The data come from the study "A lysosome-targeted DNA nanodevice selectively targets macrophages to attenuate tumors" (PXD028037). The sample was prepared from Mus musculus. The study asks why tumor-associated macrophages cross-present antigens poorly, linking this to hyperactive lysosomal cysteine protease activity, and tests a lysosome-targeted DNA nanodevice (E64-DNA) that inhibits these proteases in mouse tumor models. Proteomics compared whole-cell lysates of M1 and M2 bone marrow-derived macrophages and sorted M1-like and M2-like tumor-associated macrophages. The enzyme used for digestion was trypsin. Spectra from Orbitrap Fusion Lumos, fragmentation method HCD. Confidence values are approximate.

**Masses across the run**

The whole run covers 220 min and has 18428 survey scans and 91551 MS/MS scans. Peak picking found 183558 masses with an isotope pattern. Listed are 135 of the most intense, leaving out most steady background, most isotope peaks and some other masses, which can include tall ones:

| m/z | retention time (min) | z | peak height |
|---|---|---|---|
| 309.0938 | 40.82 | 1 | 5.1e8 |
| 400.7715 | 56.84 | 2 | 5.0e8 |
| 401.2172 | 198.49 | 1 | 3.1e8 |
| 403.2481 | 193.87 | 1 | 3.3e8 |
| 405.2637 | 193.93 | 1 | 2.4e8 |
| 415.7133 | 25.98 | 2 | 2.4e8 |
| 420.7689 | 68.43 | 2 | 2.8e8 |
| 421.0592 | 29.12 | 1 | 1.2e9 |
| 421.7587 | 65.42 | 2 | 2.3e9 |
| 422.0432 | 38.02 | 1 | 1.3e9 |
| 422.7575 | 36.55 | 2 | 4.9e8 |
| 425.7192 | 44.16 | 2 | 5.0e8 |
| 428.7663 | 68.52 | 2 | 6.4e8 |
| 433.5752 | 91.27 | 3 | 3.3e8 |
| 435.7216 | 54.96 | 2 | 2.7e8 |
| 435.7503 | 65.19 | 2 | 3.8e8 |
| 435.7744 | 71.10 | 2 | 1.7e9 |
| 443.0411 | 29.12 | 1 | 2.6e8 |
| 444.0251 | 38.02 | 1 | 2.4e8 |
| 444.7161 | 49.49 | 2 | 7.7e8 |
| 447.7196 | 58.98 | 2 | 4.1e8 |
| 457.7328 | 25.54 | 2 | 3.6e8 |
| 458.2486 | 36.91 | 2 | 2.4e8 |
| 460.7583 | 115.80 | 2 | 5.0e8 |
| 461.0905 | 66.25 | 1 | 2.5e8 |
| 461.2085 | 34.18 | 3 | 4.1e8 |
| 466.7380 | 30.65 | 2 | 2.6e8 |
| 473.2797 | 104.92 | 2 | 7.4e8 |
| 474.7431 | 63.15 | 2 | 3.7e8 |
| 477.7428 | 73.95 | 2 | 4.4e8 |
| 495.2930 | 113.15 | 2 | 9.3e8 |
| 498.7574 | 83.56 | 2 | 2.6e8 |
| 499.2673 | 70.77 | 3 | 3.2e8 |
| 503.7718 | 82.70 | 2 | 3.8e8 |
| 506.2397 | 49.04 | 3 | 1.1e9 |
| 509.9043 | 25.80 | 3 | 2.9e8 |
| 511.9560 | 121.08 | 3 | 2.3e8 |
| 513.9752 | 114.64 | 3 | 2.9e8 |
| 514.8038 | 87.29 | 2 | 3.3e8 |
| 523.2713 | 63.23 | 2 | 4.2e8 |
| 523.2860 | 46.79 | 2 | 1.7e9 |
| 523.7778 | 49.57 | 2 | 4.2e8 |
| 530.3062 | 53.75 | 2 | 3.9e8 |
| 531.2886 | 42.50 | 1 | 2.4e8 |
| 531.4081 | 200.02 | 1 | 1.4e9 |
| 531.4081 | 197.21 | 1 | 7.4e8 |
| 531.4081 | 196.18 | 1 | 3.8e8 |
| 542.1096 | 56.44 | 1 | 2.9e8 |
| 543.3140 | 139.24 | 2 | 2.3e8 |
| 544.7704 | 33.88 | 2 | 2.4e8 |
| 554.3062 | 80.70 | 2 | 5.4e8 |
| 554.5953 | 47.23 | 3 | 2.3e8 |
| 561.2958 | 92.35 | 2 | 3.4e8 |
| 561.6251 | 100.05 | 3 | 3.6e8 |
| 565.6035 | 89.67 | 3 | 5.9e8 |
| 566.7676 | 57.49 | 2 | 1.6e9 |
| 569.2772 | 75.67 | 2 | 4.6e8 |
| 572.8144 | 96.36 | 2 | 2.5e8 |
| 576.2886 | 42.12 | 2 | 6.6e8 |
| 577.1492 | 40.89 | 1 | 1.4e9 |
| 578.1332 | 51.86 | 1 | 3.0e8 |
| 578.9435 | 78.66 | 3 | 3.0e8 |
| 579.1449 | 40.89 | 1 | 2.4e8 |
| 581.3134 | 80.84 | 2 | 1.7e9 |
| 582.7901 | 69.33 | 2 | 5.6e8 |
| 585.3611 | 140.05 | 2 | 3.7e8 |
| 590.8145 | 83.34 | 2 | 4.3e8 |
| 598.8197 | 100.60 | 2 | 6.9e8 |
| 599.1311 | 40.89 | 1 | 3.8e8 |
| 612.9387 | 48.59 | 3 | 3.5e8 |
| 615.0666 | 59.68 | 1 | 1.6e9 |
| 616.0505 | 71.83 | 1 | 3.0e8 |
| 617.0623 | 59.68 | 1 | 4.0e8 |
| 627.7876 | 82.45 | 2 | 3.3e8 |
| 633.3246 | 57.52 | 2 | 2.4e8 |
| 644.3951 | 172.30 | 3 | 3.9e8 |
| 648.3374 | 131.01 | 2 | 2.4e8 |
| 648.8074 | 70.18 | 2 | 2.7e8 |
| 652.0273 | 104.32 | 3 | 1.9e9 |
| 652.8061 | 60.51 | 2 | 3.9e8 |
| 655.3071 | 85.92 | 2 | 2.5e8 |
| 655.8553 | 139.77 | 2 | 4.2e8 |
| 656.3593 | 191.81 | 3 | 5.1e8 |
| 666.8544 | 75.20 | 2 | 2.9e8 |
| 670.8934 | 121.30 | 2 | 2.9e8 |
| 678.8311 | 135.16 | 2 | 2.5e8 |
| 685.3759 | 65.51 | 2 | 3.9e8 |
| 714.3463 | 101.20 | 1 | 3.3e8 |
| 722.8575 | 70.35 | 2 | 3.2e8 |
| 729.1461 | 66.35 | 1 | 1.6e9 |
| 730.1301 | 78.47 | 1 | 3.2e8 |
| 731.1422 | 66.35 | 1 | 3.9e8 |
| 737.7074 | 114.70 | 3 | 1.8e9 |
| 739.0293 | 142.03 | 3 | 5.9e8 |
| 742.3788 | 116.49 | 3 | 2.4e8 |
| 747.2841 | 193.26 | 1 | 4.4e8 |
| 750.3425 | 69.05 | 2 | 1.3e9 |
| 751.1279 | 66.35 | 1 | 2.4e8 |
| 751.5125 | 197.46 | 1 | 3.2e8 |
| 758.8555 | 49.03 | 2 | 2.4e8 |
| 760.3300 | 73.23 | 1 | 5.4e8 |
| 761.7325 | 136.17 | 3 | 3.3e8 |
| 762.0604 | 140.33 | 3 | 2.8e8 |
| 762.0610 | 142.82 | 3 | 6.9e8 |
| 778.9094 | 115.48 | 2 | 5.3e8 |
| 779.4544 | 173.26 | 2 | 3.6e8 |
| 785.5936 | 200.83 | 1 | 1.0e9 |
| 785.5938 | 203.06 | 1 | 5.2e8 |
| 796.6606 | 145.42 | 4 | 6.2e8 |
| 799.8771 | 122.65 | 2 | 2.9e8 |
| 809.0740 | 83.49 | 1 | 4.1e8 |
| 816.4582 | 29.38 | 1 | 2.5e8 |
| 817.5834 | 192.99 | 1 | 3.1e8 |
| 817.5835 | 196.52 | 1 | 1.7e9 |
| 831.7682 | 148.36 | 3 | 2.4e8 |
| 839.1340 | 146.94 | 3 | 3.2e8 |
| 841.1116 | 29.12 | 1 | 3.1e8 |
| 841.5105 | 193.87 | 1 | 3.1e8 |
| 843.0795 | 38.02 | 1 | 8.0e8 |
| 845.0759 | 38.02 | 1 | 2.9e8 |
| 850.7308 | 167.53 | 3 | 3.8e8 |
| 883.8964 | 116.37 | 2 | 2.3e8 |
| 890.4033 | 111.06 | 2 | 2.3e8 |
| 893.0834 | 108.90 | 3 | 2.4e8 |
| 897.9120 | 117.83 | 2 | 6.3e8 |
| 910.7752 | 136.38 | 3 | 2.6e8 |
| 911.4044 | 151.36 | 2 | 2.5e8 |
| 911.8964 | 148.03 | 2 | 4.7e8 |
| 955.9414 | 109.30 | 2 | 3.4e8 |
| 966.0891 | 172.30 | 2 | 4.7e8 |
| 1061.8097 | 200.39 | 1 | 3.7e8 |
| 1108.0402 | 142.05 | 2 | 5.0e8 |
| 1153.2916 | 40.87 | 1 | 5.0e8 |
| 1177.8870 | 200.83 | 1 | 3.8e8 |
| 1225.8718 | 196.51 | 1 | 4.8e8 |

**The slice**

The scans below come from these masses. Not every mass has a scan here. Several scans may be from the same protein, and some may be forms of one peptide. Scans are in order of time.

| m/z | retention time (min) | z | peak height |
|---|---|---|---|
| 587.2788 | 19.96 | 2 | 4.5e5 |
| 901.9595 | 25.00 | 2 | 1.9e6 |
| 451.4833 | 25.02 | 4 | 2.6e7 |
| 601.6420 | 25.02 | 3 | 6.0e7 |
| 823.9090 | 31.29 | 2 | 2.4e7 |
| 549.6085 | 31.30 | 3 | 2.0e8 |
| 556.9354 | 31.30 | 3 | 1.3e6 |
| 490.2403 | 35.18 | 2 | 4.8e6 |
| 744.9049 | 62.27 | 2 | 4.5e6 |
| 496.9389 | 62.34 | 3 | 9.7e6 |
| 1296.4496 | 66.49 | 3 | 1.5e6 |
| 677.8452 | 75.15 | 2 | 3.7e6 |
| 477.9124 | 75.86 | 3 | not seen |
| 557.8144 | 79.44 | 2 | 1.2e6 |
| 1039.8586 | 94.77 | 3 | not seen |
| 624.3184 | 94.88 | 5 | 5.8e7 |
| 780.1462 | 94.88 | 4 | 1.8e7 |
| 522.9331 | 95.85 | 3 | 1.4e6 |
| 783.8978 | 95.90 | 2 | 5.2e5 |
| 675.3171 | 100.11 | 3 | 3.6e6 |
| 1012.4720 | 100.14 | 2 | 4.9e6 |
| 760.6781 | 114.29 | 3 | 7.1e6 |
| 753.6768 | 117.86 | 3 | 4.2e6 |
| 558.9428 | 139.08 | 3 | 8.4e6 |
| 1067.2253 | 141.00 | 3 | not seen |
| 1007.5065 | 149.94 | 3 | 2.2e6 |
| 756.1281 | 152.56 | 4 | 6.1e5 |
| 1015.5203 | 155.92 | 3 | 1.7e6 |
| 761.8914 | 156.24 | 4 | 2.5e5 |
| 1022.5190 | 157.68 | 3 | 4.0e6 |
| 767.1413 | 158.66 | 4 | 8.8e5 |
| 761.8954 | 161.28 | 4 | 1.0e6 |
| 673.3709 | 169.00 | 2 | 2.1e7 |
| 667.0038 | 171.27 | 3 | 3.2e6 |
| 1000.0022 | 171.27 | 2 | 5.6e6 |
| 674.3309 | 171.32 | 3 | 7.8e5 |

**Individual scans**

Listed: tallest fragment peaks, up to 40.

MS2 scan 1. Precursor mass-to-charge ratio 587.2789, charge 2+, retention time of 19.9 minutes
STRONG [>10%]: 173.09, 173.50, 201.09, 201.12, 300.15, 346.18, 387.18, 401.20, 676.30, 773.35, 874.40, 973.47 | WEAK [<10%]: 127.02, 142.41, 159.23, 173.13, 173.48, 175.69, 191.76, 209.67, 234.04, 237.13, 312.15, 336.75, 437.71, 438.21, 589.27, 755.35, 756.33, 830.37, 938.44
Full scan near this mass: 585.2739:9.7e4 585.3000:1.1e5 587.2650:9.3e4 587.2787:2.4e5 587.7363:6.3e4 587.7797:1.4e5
First choice: AEVTPSQDGNR
Assignment confidence: secure
Peak labels: y3 +GNR = 346.18 | y5 +QD = 589.27 | y6 +S = 676.30 | y7 +P = 773.35 | y7²⁺ = 387.18 | y8 +T = 874.40 | y8²⁺ = 437.71 | y9 +V = 973.47 | b2 +AE = 201.09 | b3 +V = 300.15 | b4 +T = 401.20 | y7-H2O = 755.35 | y7-NH3 = 756.33 | a2 = 173.09 | internal VT-CO = 173.13 | internal VT = 201.12 | y8²⁺ 13C = 438.21

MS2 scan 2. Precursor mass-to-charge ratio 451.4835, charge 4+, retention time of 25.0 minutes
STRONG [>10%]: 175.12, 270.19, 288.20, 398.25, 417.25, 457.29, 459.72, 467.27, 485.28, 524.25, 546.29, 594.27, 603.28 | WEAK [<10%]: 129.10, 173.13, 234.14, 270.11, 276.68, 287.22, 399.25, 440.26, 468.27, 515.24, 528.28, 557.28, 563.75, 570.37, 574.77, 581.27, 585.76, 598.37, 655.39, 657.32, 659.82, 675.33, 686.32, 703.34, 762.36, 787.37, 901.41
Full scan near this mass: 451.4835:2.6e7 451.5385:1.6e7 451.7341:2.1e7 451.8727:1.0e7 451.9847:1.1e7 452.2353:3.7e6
First choice: RLQSIGTENTEENRR
Assignment confidence: secure
Peak labels: y1 +R = 175.12 | y7²⁺ = 459.72 | y8²⁺ +E = 524.25 | y9²⁺ +T = 574.77 | y10²⁺ +G = 603.28 | y11²⁺ +I = 659.82 | b2 +RL = 270.19 | b3 +Q = 398.25 | b4 +S = 485.28 | b5 +I = 598.37 | b6 +G = 655.39 | y4-NH3 = 557.28 | y5-NH3 = 686.32 | y6-NH3 = 787.37 | y7-NH3 = 901.41 | y8-H2O²⁺ = 515.24 | y10-H2O²⁺ = 594.27 | b4-H2O = 467.27 | b4-H2O²⁺ = 234.14 | a4 = 457.29 | a5 = 570.37

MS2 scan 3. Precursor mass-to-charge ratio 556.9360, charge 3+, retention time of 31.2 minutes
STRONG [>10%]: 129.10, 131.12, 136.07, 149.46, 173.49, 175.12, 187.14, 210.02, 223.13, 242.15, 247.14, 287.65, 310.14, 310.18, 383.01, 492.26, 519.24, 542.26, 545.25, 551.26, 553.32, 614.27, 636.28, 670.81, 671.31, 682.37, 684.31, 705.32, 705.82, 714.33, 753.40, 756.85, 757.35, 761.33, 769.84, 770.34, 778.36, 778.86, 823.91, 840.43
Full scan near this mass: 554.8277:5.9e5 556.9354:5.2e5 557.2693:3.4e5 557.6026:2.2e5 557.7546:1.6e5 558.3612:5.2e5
First choice: LQSIGTENTEENRR with a sodium ion in place of a proton (+21.982 Da); the site is not settled
Assignment confidence: probable
Peak labels: y1 +R = 175.12 | y3²⁺ +NR = 223.13 | y4²⁺ +E = 287.65 | y10²⁺ = 614.27 | y11²⁺ +I = 670.81 | y12²⁺ +S = 714.33 | y13²⁺ +Q = 778.36 | y13³⁺ = 519.24 | b2 +LQ = 242.15 | y12-H2O²⁺ = 705.32 | y12-NH3²⁺ = 705.82 | y13-NH3²⁺ = 769.84 | prec-NH3³⁺ = 551.26 | y13-NH3²⁺ 13C = 770.34 | y13²⁺ 13C = 778.86

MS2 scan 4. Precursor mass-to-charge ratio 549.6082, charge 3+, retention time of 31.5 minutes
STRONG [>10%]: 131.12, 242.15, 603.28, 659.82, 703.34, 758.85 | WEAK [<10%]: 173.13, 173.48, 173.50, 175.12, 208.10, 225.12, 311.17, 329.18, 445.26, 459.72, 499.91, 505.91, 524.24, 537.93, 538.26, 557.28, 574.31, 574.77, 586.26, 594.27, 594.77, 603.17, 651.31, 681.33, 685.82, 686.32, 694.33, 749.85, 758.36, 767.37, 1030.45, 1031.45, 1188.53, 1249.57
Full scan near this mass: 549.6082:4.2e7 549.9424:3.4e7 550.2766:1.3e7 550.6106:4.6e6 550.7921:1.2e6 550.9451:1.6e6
Against scan 3, the neutral mass is about 21.98 Da lighter. Recurring here: that scan's b2 and y1. Shifted by that mass, divided by the ion's charge: that scan's y10²⁺ to 603.28, y11²⁺ to 659.82, y13²⁺ to 767.37.
First choice: LQSIGTENTEENRR
Assignment confidence: secure
Peak labels: y1 +R = 175.12 | y3 +NR = 445.26 | y4 +E = 574.31 | y5 +E = 703.34 | y7²⁺ +NT = 459.72 | y8²⁺ +E = 524.24 | y9²⁺ +T = 574.77 | y10²⁺ +G = 603.28 | y11²⁺ +I = 659.82 | y13²⁺ +QS = 767.37 | b2 +LQ = 242.15 | b3 +S = 329.18 | y4-NH3 = 557.28 | y5-NH3 = 686.32 | y8-NH3 = 1030.45 | y10-NH3 = 1188.53 | y10-H2O²⁺ = 594.27 | y10-NH3²⁺ = 594.77 | y11-NH3²⁺ = 651.31 | y12-H2O²⁺ = 694.33 | y13-H2O²⁺ = 758.36 | y13-NH3²⁺ = 758.85 | b2-NH3 = 225.12 | b3-H2O = 311.17 | y8-NH3 13C = 1031.45

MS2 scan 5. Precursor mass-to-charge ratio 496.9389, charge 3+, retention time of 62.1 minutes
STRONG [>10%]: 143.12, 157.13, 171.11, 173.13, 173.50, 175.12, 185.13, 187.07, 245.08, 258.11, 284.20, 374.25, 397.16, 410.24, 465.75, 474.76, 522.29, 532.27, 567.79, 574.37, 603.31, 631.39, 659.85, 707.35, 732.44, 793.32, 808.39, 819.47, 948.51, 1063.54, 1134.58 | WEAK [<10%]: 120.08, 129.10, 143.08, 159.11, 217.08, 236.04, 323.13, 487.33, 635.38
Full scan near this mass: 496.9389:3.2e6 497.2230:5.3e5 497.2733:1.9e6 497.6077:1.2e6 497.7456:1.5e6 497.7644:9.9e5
First choice: GILAADESTGSIAKR
Assignment confidence: secure
Peak labels: y1 +R = 175.12 | y3 +AK = 374.25 | y4 +I = 487.33 | y5 +S = 574.37 | y6 +G = 631.39 | y7 +T = 732.44 | y8 +S = 819.47 | y8²⁺ = 410.24 | y9 +E = 948.51 | y9²⁺ = 474.76 | y10 +D = 1063.54 | y10²⁺ = 532.27 | y11 +A = 1134.58 | y11²⁺ = 567.79 | y12²⁺ +A = 603.31 | y13²⁺ +L = 659.85 | b2 +GI = 171.11 | b3 +L = 284.20 | y9-H2O²⁺ = 465.75 | a2 = 143.12 | internal AA = 143.08 | internal LA-CO = 157.13 | internal LA = 185.13 | internal AD = 187.07 | internal ES = 217.08 | internal DE = 245.08 | internal AAD = 258.11

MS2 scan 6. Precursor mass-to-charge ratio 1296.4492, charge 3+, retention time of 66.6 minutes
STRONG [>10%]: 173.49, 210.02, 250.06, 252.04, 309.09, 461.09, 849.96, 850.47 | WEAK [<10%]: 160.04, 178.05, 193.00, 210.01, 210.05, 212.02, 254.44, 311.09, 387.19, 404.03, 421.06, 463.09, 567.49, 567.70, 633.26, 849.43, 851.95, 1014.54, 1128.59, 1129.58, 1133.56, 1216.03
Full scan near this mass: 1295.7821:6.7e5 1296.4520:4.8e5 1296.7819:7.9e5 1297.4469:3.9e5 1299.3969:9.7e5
First choice: unassigned

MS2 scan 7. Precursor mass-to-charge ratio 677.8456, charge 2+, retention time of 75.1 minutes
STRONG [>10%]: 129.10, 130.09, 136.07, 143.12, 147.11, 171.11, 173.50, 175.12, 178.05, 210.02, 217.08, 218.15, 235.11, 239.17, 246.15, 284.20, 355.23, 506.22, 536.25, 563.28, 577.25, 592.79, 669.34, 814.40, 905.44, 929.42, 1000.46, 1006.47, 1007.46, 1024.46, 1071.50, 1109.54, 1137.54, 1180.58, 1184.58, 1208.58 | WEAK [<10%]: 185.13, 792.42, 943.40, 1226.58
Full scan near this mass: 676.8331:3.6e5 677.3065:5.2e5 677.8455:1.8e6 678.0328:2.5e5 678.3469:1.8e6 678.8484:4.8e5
Against scan 5, this peptide measures about 134.12 Da lighter. The peaks in common include scan 5's b2 and b3. Shifted by that mass, divided by the ion's charge: scan 5's y10 to 929.42 (y9 here), y11 to 1000.46 (y10 here), y12²⁺ to 536.25 (y11²⁺ here), y13²⁺ to 592.79 (y12²⁺ here).
First choice: GILAADESTGSIAK and a sodium ion in place of a proton (+21.982 Da), position not fixed by the fragments
Assignment confidence: probable
Peak labels: y1 +K = 147.11 | y2 +A = 218.15 | y8 = 792.42 | y9 +D[Cation:Na] = 929.42 | y10 +A = 1000.46 | y11 +A = 1071.50 | y11²⁺ = 536.25 | y12 +L = 1184.58 | y12²⁺ = 592.79 | b2 +GI = 171.11 | b3 +L = 284.20 | b4 +A = 355.23 | b6 +AD[Cation:Na] = 563.28 | b11 = 1024.46 | b12 +I = 1137.54 | b13 +A = 1208.58 | y1-H2O = 129.10 | y1-NH3 = 130.09 | a2 = 143.12 | a12 = 1109.54 | a13 = 1180.58 | internal LA = 185.13 | internal ES = 217.08

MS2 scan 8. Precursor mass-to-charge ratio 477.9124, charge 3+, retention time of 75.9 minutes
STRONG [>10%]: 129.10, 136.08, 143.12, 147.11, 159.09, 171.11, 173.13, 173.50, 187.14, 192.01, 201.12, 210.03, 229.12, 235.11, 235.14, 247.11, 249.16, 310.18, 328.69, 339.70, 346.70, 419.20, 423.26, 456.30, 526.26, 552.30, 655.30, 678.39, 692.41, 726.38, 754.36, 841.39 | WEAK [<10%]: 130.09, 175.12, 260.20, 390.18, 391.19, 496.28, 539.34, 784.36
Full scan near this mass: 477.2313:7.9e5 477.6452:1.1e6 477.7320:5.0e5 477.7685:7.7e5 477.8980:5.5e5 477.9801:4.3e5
First choice: LGSAALDSIHEYR
Assignment confidence: uncertain
Other contenders: DIGLKNALGC[Carbamidomethyl]ENK (outside chance)
Peak labels, assuming the first: y1 +R = 175.12 | b2 +LG = 171.11 | a2 = 143.12 | immonium Y = 136.08

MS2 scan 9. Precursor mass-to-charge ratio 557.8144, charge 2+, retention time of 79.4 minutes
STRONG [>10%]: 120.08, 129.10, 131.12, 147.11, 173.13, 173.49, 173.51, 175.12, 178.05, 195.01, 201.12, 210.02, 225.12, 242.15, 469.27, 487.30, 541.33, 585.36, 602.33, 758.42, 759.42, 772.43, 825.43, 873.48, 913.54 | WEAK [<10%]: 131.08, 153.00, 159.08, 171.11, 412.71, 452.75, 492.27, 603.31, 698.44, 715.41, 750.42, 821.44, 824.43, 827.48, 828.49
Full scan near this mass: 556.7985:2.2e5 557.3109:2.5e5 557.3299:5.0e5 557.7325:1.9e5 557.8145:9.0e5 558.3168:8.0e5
First choice: LQTGLDVNVR
Assignment confidence: secure
Peak labels: y1 +R = 175.12 | y4 +VNV = 487.30 | y5 +D = 602.33 | y6 +L = 715.41 | y7 +G = 772.43 | y8 +T = 873.48 | b2 +LQ = 242.15 | y9-H2O²⁺ = 492.27 | b2-NH3 = 225.12

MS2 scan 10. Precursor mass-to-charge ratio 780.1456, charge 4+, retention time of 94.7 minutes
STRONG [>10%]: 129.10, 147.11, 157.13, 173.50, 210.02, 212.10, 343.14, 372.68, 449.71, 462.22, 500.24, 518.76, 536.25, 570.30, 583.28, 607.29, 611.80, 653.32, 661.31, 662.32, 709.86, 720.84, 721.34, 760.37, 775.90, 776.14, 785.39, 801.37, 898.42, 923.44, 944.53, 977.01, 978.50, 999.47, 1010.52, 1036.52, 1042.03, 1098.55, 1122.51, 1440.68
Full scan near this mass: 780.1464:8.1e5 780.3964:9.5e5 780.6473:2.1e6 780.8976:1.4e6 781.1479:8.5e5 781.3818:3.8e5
First choice: ALSDHHVYLEGTLLKPNMVTPGHAC[Carbamidomethyl]TQK
Assignment confidence: secure
Peak labels: y1 +K = 147.11 | y4 +C[Carbamidomethyl]TQ = 536.25 | y5 +A = 607.29 | y6²⁺ +H = 372.68 | y7 +G = 801.37 | y8 +P = 898.42 | y8²⁺ = 449.71 | y9 +T = 999.47 | y9²⁺ = 500.24 | y13 = 1440.68 | y13²⁺ = 720.84 | y18²⁺ = 977.01 | b6 = 661.31 | b7 +V = 760.37 | b8 +Y = 923.44 | b8²⁺ = 462.22 | b9 +L = 1036.52 | b9²⁺ = 518.76 | b10²⁺ +E = 583.28 | b11²⁺ +G = 611.80 | b12²⁺ +T = 662.32 | b18²⁺ = 1010.52 | y1-H2O = 129.10 | b12-H2O²⁺ = 653.32 | b13-H2O²⁺ = 709.86 | a2 = 157.13 | prec-NH3⁴⁺ = 775.90 | internal PN = 212.10 | internal PNM = 343.14 | y13²⁺ 13C = 721.34 | prec-NH3⁴⁺ 13C = 776.14

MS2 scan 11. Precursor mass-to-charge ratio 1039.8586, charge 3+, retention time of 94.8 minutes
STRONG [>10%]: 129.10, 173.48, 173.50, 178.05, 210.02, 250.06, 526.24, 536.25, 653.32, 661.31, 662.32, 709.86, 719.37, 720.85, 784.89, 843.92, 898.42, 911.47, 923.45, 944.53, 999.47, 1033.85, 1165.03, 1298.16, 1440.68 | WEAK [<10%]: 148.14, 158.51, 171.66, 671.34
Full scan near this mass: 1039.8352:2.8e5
The same neutral mass as scan 10, at another charge and at about the same time. Recurring here: scan 10's b6, b8, b12²⁺, y4, y8, y9, y13 and y13²⁺.
First choice: ALSDHHVYLEGTLLKPNMVTPGHAC[Carbamidomethyl]TQK
Assignment confidence: probable
Peak labels: y4 = 536.25 | y8 = 898.42 | y9 +T = 999.47 | y13 = 1440.68 | y13²⁺ = 720.85 | y14²⁺ +K = 784.89 | b6 = 661.31 | b8 +VY = 923.45 | b12²⁺ = 662.32 | y1-H2O = 129.10 | b12-H2O²⁺ = 653.32 | b13-H2O²⁺ = 709.86 | prec-H2O³⁺ = 1033.85

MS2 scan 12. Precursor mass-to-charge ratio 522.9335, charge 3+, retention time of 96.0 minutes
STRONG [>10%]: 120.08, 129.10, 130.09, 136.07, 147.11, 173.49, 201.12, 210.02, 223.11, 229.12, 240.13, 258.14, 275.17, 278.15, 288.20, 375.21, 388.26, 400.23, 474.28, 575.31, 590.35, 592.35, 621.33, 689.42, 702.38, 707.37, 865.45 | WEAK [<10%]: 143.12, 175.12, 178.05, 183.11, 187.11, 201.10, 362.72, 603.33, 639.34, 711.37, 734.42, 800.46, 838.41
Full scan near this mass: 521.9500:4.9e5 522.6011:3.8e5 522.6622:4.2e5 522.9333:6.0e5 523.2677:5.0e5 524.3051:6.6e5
First choice: QKITEEMDGFLQK
Assignment confidence: secure
Peak labels: y1 +K = 147.11 | y2 +Q = 275.17 | y3 +L = 388.26 | y5 +GF = 592.35 | y6 +D = 707.37 | y7 +M = 838.41 | y1-H2O = 129.10 | y1-NH3 = 130.09 | y2-NH3 = 258.14 | b2-NH3 = 240.13 | b2-H2O²⁺ = 120.08 | b6-H2O = 711.37
Probable second peptide in the scan: EKENLSYDLVPMK [z=3] - y2 = 278.15 | y3 = 375.21 | y4 = 474.28 | y6 = 702.38 | y7 = 865.45

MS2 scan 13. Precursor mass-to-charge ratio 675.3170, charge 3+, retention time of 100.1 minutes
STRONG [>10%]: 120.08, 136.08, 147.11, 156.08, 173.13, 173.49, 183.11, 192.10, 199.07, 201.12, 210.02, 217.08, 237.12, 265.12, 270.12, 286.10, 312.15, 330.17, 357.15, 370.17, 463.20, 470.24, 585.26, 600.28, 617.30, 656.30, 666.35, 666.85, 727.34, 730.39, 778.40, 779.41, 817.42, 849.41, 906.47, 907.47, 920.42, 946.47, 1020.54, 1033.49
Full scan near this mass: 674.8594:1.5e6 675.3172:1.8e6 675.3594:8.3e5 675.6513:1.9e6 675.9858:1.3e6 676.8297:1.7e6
First choice: YTPSGQSGAAASESLFISNH
Assignment confidence: secure
Peak labels: y1 +H = 156.08 | y2 +N = 270.12 | y3 +S = 357.15 | y4 +I = 470.24 | y5 +F = 617.30 | y6 +L = 730.39 | y7 +S = 817.42 | y8 +E = 946.47 | y9 +S = 1033.49 | b2 +YT = 265.12 | b10 = 920.42 | y5-NH3 = 600.28 | a2 = 237.12 | internal SL-CO = 173.13 | internal SL-H2O = 183.11 | internal SE-H2O = 199.07 | internal SL = 201.12 | internal SE = 217.08 | internal ESL-H2O = 312.15 | internal ESL = 330.17 | internal PSGQ = 370.17 | immonium F = 120.08 | immonium Y = 136.08

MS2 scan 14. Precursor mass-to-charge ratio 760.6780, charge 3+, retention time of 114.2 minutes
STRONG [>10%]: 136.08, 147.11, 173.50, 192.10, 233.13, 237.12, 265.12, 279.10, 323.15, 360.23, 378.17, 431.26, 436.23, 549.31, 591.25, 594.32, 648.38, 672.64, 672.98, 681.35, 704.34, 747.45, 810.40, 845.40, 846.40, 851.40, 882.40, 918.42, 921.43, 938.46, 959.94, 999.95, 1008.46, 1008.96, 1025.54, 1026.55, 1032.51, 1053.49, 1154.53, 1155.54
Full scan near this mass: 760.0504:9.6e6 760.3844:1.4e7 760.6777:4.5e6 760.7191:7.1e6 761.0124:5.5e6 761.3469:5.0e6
First choice: YTPSGQSGAAASESLFISNHAY with a sodium ion in place of a proton (+21.982 Da); the site is not settled
Assignment confidence: uncertain
Peak labels: y5 = 591.25 | y6 +I = 704.34 | y7 +F = 851.40 | y19²⁺ = 959.94 | y20²⁺ +P = 1008.46 | y20³⁺ = 672.64 | b2 +YT = 265.12 | y20-NH3²⁺ = 999.95 | a2 = 237.12 | internal NHA = 323.15 | immonium Y = 136.08 | y20³⁺ 13C = 672.98 | y20²⁺ 13C = 1008.96

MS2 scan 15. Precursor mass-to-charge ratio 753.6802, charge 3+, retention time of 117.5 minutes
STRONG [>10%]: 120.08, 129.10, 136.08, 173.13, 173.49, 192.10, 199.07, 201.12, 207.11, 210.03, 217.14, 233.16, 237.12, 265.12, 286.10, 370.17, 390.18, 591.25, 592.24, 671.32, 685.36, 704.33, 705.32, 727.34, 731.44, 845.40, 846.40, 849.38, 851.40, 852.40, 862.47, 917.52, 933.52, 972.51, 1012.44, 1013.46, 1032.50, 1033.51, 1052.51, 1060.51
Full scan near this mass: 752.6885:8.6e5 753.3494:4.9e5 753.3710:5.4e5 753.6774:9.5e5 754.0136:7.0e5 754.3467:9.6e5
Against scan 13, this peptide measures about 235.09 Da heavier. Recurring here: that scan's b2. Moved by the same mass: scan 13's y3 to 592.24 (y5 here), y4 to 705.32 (y6 here), y5 to 852.40 (y7 here), y7 to 1052.51 (y9 here).
First choice: YTPSGQSGAAASESLFISN[Deamidated]HAY
Assignment confidence: probable
Peak labels: y3 +HAY = 390.18 | y5 +SN[Deamidated] = 592.24 | y6 +I = 705.32 | y7 +F = 852.40 | y9 +SL = 1052.51 | b2 +YT = 265.12 | b9 = 849.38 | a2 = 237.12 | internal PSGQ = 370.17 | immonium F = 120.08 | immonium Y = 136.08

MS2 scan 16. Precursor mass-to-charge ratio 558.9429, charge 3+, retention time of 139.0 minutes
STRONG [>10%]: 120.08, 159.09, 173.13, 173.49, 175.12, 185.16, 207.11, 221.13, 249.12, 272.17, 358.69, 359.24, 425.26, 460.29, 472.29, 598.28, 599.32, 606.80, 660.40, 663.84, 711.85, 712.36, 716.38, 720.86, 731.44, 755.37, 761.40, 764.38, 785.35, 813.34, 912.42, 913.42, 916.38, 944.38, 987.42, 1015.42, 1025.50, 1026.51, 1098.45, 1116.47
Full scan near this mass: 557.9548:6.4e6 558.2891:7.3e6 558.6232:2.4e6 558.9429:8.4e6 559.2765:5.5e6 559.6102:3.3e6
First choice: FSNEEIAMATVTALR plus a sodium ion in place of a proton (+21.982 Da), site not determined
Assignment confidence: probable
Peak labels: y1 +R = 175.12 | y3 +AL = 359.24 | y4 +T = 460.29 | y6 +TV = 660.40 | y7 +A = 731.44 | y11²⁺ = 599.32 | y12²⁺ +E = 663.84 | y13²⁺ +N = 720.86 | y14²⁺ +S = 764.38 | b7 = 813.34 | b8 +M = 944.38 | b9 +A = 1015.42 | b10 +T = 1116.47 | y13-H2O²⁺ = 711.85 | y14-H2O²⁺ = 755.37 | b10-H2O = 1098.45 | a2 = 207.11 | a7 = 785.35 | a8 = 916.38 | a9 = 987.42 | immonium F = 120.08 | y13-H2O²⁺ 13C = 712.36

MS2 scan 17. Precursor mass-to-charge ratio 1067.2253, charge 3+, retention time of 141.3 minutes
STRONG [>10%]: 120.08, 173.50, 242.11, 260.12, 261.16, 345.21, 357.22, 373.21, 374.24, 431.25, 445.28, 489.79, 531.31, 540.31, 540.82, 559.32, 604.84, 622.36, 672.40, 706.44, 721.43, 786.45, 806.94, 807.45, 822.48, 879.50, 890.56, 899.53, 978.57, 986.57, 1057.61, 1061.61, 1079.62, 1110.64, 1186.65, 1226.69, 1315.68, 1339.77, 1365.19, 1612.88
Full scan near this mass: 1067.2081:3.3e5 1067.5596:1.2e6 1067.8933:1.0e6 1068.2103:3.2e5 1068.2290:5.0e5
First choice: RTVPPAVTGVTFLSGGQSEEEASINLNAINK
Assignment confidence: secure
Peak labels: y2 +NK = 261.16 | y3 +I = 374.24 | y4 +A = 445.28 | y5 +N = 559.32 | y6 +L = 672.40 | y7 +N = 786.45 | y8 +I = 899.53 | y9 +S = 986.57 | y10 +A = 1057.61 | y11 +E = 1186.65 | y12 +E = 1315.68 | b3 +RTV = 357.22 | b6 +PPA = 622.36 | b7 +V = 721.43 | b8 +T = 822.48 | b9 +G = 879.50 | b10 +V = 978.57 | b10²⁺ = 489.79 | b11 +T = 1079.62 | b11²⁺ = 540.31 | b12 +F = 1226.69 | b13 +L = 1339.77 | y27-NH3²⁺ = 1365.19 | b9-H2O²⁺ = 431.25 | b11-H2O = 1061.61 | b11-H2O²⁺ = 531.31 | b12-H2O²⁺ = 604.84 | immonium F = 120.08 | b11²⁺ 13C = 540.82
Probable second peptide in the scan: TTGIVM[Oxidation]DSGDGVTHTVPIYEGYALPHAILR [z=3] - b3 = 260.12 | b4 = 373.21 | y6 = 706.44 | y8 = 890.56 | y10 = 1110.64 | y14 = 1612.88

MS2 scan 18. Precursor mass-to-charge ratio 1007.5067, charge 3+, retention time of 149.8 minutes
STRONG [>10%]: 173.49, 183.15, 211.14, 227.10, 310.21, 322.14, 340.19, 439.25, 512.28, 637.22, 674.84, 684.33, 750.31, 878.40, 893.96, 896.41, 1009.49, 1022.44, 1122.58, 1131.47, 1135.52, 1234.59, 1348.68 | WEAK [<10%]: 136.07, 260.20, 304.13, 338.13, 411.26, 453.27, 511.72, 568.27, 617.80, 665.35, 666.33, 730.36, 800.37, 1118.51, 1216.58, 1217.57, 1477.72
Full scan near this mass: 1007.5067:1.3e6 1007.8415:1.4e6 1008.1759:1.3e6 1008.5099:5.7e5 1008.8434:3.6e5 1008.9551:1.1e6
First choice: YASIC[Carbamidomethyl]QQNGIVPIVEPEILPDGDHDLK
Assignment confidence: probable
Peak labels: y2 +LK = 260.20 | y4 +HD = 512.28 | y6 +GD = 684.33 | y8 +PD = 896.41 | y9 +L = 1009.49 | y10 +I = 1122.58 | y12 +PE = 1348.68 | y12²⁺ = 674.84 | y13 +E = 1477.72 | y16²⁺ +PIV = 893.96 | b3 +YAS = 322.14 | b9 = 1022.44 | b10 +I = 1135.52 | b11 +V = 1234.59 | y6-H2O = 666.33 | y8-H2O = 878.40 | y11-NH3²⁺ = 617.80 | y13-H2O²⁺ = 730.36 | b3-H2O = 304.13 | b11-H2O = 1216.58 | internal PI-CO = 183.15 | internal PI = 211.14 | internal EP = 227.10 | internal IVP = 310.21 | internal PEI = 340.19 | internal PIVE = 439.25 | internal PEIL = 453.27 | internal PDGDHD = 637.22 | internal PIVEPE = 665.35 | immonium Y = 136.07

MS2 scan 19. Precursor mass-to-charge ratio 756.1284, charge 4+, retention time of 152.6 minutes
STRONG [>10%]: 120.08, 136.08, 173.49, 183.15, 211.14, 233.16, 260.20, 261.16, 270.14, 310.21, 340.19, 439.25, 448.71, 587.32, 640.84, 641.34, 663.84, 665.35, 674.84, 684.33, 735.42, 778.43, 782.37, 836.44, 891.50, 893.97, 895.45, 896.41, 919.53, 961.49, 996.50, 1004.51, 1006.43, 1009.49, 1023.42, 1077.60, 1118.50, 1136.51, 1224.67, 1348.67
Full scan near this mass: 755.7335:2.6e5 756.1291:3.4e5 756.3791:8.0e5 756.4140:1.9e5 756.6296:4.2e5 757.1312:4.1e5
Against scan 18, the neutral mass is about 0.99 Da heavier. The peaks in common include scan 18's y2, y6, y8, y9, y12, y12²⁺ and y16²⁺. Moved by the same mass: scan 18's b9 to 1023.42, b10 to 1136.51.
First choice: YASIC[Carbamidomethyl]QQN[Deamidated]GIVPIVEPEILPDGDHDLK
Assignment confidence: probable
Peak labels: y2 +LK = 260.20 | y6 = 684.33 | y8 +PD = 896.41 | y8²⁺ = 448.71 | y9 +L = 1009.49 | y12 +PEI = 1348.67 | y12²⁺ = 674.84 | y16²⁺ = 893.97 | b9 = 1023.42 | b10 +I = 1136.51 | y15-H2O²⁺ = 836.44 | b10-H2O = 1118.50 | internal PI-CO = 183.15 | internal PI = 211.14 | internal IVP = 310.21 | internal PEI = 340.19 | internal PIVE = 439.25 | internal PIVEPE = 665.35 | immonium Y = 136.08

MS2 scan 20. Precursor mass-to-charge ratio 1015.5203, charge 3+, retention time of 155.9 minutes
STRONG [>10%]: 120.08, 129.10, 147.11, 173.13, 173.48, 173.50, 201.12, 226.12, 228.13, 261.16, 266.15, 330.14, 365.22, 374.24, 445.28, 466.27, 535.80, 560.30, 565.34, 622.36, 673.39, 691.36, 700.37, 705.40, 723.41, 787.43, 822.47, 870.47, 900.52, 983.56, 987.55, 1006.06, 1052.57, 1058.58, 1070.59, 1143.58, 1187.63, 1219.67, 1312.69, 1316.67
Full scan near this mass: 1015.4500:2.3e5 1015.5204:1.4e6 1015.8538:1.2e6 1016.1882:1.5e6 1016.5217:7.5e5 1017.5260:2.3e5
Relative to scan 17, the neutral mass is about 155.11 Da lighter. Recurring here: that scan's y2, y3 and y4.
First choice: TVPPAVTGVTFLSGGQSEEEASINLN[Deamidated]AINK
Assignment confidence: secure
Peak labels: y1 +K = 147.11 | y2 +N = 261.16 | y3 +I = 374.24 | y4 +A = 445.28 | y5 +N[Deamidated] = 560.30 | y6 +L = 673.39 | y7 +N = 787.43 | y8 +I = 900.52 | y9 +S = 987.55 | y10 +A = 1058.58 | y11 +E = 1187.63 | y12 +E = 1316.67 | b2 +TV = 201.12 | b5 +PPA = 466.27 | b6 +V = 565.34 | b8 +TG = 723.41 | b9 +V = 822.47 | b11 +TF = 1070.59 | y1-H2O = 129.10 | b8-H2O = 705.40 | b11-H2O = 1052.57 | a2 = 173.13 | internal IN = 228.13 | internal PPA = 266.15 | internal SGGQ = 330.14 | internal VPPA = 365.22 | immonium F = 120.08

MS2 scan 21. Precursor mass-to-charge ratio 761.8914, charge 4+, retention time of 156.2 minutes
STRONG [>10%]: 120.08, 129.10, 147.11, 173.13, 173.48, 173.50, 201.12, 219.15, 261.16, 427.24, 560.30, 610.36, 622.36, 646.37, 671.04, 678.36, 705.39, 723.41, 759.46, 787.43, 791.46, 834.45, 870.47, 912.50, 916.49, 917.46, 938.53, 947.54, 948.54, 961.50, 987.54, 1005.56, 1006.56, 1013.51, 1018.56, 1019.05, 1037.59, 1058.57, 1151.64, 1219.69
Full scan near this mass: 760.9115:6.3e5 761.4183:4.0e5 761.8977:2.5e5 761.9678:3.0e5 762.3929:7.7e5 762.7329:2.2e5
Same neutral mass as scan 20, in a different charge state and at about the same time. The peaks in common include that scan's b2, b8, y1, y2, y5, y7, y9 and y10.
First choice: TVPPAVTGVTFLSGGQSEEEASINLN[Deamidated]AINK
Assignment confidence: favoured
Other contenders: TVPPAVTGVTFLSGGQSEEEASINLNAIN[Deamidated]K (outside chance)
Peak labels, assuming the first: y1 +K = 147.11 | y2 +N = 261.16 | y5 +N[Deamidated]AI = 560.30 | y7 +NL = 787.43 | y9 +SI = 987.54 | y10 +A = 1058.57 | b2 +TV = 201.12 | b8 = 723.41 | y1-H2O = 129.10 | b8-H2O = 705.39 | a2 = 173.13 | immonium F = 120.08

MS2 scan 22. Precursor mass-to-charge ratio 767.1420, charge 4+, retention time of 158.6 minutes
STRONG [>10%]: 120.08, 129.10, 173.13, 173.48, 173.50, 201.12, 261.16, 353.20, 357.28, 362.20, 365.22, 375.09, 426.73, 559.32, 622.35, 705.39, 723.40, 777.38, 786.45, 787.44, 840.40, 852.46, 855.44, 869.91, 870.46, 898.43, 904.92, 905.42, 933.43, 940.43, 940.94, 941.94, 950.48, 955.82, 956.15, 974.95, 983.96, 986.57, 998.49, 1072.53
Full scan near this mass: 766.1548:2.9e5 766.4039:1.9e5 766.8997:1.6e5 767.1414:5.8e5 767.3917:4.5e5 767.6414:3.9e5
First choice: TVPPAVTGVTFLSGGQSEEEASINLNAINK plus a sodium ion in place of a proton (+21.982 Da), site not determined
Assignment confidence: uncertain
Peak labels: y2 +NK = 261.16 | y5 +NAI = 559.32 | y7 +NL = 786.45 | y9 +SI = 986.57 | y14²⁺ = 777.38 | y16²⁺ +GQ = 869.91 | y17²⁺ +G = 898.43 | y18²⁺ +S = 941.94 | y19²⁺ +L = 998.49 | b2 +TV = 201.12 | b8 = 723.40 | y1-H2O = 129.10 | y18-NH3²⁺ = 933.43 | b8-H2O = 705.39 | a2 = 173.13 | internal VPPA = 365.22 | immonium F = 120.08

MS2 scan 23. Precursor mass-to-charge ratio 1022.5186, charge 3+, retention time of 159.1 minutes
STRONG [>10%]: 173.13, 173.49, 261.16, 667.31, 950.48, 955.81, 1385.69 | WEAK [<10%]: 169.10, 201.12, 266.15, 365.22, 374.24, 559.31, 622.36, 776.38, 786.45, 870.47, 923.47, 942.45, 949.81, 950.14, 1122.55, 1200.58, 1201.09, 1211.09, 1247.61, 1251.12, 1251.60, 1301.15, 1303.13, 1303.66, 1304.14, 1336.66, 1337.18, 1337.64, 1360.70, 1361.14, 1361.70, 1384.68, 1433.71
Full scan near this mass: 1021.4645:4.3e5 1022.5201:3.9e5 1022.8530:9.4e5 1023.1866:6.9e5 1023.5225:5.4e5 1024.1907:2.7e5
First choice: TVPPAVTGVTFLSGGQSEEEASINLNAINK plus a sodium ion in place of a proton (+21.982 Da), site not determined
Assignment confidence: uncertain
Peak labels: y2 +NK = 261.16 | y3 +I = 374.24 | y5 +NA = 559.31 | y7 +NL = 786.45 | y12 = 1337.64 | y21²⁺ = 1122.55 | y23²⁺ +GV = 1200.58 | y24²⁺ +T = 1251.12 | y27²⁺ +PAV = 1384.68 | y27³⁺ = 923.47 | y28³⁺ +P = 955.81 | b2 +TV = 201.12 | a2 = 173.13

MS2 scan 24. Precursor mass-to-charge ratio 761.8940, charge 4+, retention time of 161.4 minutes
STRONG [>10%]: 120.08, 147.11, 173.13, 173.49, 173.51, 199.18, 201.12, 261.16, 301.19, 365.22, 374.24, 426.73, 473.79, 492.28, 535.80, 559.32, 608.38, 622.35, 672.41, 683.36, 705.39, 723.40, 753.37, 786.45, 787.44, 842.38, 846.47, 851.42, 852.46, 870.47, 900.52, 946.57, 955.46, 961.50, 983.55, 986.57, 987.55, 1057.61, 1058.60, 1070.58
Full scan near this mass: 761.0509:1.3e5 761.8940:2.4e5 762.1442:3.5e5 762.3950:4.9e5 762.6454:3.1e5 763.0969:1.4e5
First choice: TVPPAVTGVTFLSGGQSEEEASINLNAINK selected as M+1
Assignment confidence: uncertain
Other contenders: TVPPAVTGVTFLSGGQSEEEASIN[Deamidated]LNAINK (outside chance)
Peak labels, assuming the first: y1 +K = 147.11 | y2 +N = 261.16 | y3 +I = 374.24 | y5 +NA = 559.32 | y6 +L = 672.41 | y7 +N = 786.45 | y9 +SI = 986.57 | y10 +A = 1057.61 | b2 +TV = 201.12 | b8 = 723.40 | b11 +VTF = 1070.58 | b8-H2O = 705.39 | a2 = 173.13 | internal VPPA = 365.22 | immonium F = 120.08

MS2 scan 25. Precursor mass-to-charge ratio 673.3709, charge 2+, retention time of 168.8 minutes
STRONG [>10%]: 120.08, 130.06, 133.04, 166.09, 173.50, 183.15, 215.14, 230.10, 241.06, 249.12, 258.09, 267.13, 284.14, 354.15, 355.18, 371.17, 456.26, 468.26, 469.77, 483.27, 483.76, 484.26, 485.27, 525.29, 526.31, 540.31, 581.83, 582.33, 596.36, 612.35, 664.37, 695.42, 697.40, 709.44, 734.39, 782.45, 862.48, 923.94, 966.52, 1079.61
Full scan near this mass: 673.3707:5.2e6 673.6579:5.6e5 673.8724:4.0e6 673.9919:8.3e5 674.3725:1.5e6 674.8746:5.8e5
First choice: C[Carbamidomethyl]PLLKPWALTF
Assignment confidence: secure
Peak labels: y1 +F = 166.09 | y2 +T = 267.13 | y6 = 734.39 | y7 +K = 862.48 | b2 +C[Carbamidomethyl]P = 258.09 | b3 +L = 371.17 | b4 +L = 484.26 | b5 +K = 612.35 | b8 +PWA = 966.52 | b8²⁺ = 483.76 | b9 +L = 1079.61 | b9²⁺ = 540.31 | y2-H2O = 249.12 | b10-H2O²⁺ = 581.83 | a1 = 133.04 | a2 = 230.10 | a4 = 456.26 | prec-H2O²⁺ = 664.37 | internal LT = 215.14 | internal PW = 284.14 | internal PWA = 355.18 | internal PWAL = 468.26 | internal KPWA = 483.27 | immonium F = 120.08 | b10-H2O²⁺ 13C = 582.33

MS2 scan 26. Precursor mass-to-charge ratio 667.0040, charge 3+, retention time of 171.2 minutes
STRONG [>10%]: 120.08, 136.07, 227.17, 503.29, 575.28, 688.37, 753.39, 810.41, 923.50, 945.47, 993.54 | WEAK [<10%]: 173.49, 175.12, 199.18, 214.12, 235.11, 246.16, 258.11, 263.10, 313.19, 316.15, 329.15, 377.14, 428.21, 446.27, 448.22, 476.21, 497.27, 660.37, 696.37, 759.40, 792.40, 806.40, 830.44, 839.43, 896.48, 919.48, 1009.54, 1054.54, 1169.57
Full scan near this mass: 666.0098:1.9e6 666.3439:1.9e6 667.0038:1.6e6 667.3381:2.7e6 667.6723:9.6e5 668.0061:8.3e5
First choice: FDGGVVIAADMLGSYGSLAR
Assignment confidence: secure
Peak labels: y1 +R = 175.12 | y2 +A = 246.16 | y4 +SL = 446.27 | y5 +G = 503.29 | y7 +SY = 753.39 | y8 +G = 810.41 | y9 +L = 923.50 | y10 +M = 1054.54 | y11 +D = 1169.57 | b2 +FD = 263.10 | b4 +GG = 377.14 | b5 +V = 476.21 | b6 +V = 575.28 | b7 +I = 688.37 | b8 +A = 759.40 | b9 +A = 830.44 | b10 +D = 945.47 | y8-H2O = 792.40 | a2 = 235.11 | a5 = 448.22 | a7 = 660.37 | internal GGV = 214.12 | internal AAD = 258.11 | internal GGVV = 313.19 | internal DGGV = 329.15 | immonium F = 120.08 | immonium Y = 136.07

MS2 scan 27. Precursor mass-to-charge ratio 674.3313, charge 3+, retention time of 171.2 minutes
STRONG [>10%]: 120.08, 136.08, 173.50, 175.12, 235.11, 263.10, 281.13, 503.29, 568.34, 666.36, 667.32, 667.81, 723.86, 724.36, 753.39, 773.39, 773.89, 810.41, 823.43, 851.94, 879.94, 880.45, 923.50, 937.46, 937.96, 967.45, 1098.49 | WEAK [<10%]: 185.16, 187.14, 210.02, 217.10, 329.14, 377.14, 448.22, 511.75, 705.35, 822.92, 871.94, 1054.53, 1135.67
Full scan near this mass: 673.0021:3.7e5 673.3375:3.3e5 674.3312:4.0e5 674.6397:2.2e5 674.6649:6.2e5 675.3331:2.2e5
Against scan 26, the neutral mass is about 21.98 Da heavier. The peaks in common include scan 26's b2, b4, y1, y5, y7, y8, y9 and y10. Shifted by that mass: that scan's b10 to 967.45.
First choice: FDGGVVIAADMLGSYGSLAR and a sodium ion in place of a proton (+21.982 Da), position not fixed by the fragments
Assignment confidence: probable
Peak labels: y1 +R = 175.12 | y5 = 503.29 | y6 +Y = 666.36 | y7 +S = 753.39 | y8 +G = 810.41 | y9 +L = 923.50 | y10 +M = 1054.53 | y13²⁺ +AAD[Cation:Na] = 667.32 | y14²⁺ +I = 723.86 | y15²⁺ +V = 773.39 | y16²⁺ +V = 822.92 | y18²⁺ +GG = 879.94 | y19²⁺ +D = 937.46 | b2 +FD = 263.10 | b4 +GG = 377.14 | b10 = 967.45 | b11 +M = 1098.49 | a2 = 235.11 | internal DGGV = 329.14 | immonium F = 120.08 | immonium Y = 136.08 | y14²⁺ 13C = 724.36 | y15²⁺ 13C = 773.89 | y16²⁺ 13C = 823.43 | y18²⁺ 13C = 880.45 | y19²⁺ 13C = 937.96

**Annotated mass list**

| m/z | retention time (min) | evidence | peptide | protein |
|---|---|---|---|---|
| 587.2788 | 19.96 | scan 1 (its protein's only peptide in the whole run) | AEVTPSQDGNR | Keap1 (rests on one peptide) |
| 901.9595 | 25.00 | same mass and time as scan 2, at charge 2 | RLQSIGTENTEENRR | Aldoa |
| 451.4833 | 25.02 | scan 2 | RLQSIGTENTEENRR | Aldoa |
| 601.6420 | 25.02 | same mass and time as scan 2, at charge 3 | RLQSIGTENTEENRR | Aldoa |
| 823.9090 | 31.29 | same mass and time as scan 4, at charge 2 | LQSIGTENTEENRR | Aldoa |
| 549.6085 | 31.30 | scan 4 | LQSIGTENTEENRR | Aldoa |
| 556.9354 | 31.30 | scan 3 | LQSIGTENTEENRR and a sodium ion in place of a proton (+21.982 Da), position not fixed by the fragments | Aldoa |
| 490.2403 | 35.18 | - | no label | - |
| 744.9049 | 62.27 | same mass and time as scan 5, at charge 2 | GILAADESTGSIAKR | Aldoa |
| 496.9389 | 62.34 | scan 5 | GILAADESTGSIAKR | Aldoa |
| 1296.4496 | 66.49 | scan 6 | no label | - |
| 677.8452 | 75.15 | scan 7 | GILAADESTGSIAK + a sodium ion in place of a proton (+21.982 Da) (site open) | Aldoa |
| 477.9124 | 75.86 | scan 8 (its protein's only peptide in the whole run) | LGSAALDSIHEYR (only a guess) | Pnpla7, if the peptide is right (rests on one peptide) |
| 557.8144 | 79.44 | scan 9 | LQTGLDVNVR | Mindy2 |
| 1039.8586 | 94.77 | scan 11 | ALSDHHVYLEGTLLKPNMVTPGHAC[Carbamidomethyl]TQK | Aldoa |
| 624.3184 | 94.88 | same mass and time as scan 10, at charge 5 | ALSDHHVYLEGTLLKPNMVTPGHAC[Carbamidomethyl]TQK | Aldoa |
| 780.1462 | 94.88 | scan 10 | ALSDHHVYLEGTLLKPNMVTPGHAC[Carbamidomethyl]TQK | Aldoa |
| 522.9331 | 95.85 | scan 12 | QKITEEMDGFLQK | Pmm2 |
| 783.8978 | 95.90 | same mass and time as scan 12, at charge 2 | QKITEEMDGFLQK | Pmm2 |
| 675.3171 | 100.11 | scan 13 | YTPSGQSGAAASESLFISNH | Aldoa |
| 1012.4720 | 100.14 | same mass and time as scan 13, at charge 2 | YTPSGQSGAAASESLFISNH | Aldoa |
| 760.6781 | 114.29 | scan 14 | YTPSGQSGAAASESLFISNHAY and a sodium ion in place of a proton (+21.982 Da), position not fixed by the fragments (only a guess) | Aldoa, if the peptide is right |
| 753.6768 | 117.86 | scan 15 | YTPSGQSGAAASESLFISN[Deamidated]HAY | Aldoa |
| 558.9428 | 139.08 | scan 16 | FSNEEIAMATVTALR plus a sodium ion in place of a proton (+21.982 Da), site not determined | Aldoa |
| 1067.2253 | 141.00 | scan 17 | RTVPPAVTGVTFLSGGQSEEEASINLNAINK | Aldoa |
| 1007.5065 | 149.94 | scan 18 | YASIC[Carbamidomethyl]QQNGIVPIVEPEILPDGDHDLK | Aldoa (or a close relative) |
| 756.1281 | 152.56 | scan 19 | YASIC[Carbamidomethyl]QQN[Deamidated]GIVPIVEPEILPDGDHDLK | Aldoa (or a close relative) |
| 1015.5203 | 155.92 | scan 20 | TVPPAVTGVTFLSGGQSEEEASINLN[Deamidated]AINK | Aldoa |
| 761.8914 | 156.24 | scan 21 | TVPPAVTGVTFLSGGQSEEEASINLN[Deamidated]AINK (site uncertain) | Aldoa |
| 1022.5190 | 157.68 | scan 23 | TVPPAVTGVTFLSGGQSEEEASINLNAINK + a sodium ion in place of a proton (+21.982 Da) (site open) (only a guess) | Aldoa, if the peptide is right |
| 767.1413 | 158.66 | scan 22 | TVPPAVTGVTFLSGGQSEEEASINLNAINK and a sodium ion in place of a proton (+21.982 Da), position not fixed by the fragments (only a guess) | Aldoa, if the peptide is right |
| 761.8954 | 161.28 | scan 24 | TVPPAVTGVTFLSGGQSEEEASINLNAINK selected as M+1 (uncertain) | Aldoa |
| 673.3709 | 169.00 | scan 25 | C[Carbamidomethyl]PLLKPWALTF | Aldoa |
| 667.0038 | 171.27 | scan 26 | FDGGVVIAADMLGSYGSLAR | Psmb4 |
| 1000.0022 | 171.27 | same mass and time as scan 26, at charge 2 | FDGGVVIAADMLGSYGSLAR | Psmb4 |
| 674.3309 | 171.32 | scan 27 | FDGGVVIAADMLGSYGSLAR, carrying a sodium ion in place of a proton (+21.982 Da) at an undetermined site | Psmb4 |

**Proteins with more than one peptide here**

- Scans 2, 3, 4, 5, 7, 10, 11, 13, 15, 16, 17, 18, 19, 20, 21, 24 and 25: 12 peptides of Fructose-bisphosphate aldolase A (Aldoa, P05064). These scans cover residues 29-57, 174-200, 216-300 and 343-364 of its 364 residues. 1 of the peptides could also come from a close relative. Scans 14, 22 and 23 may belong here too.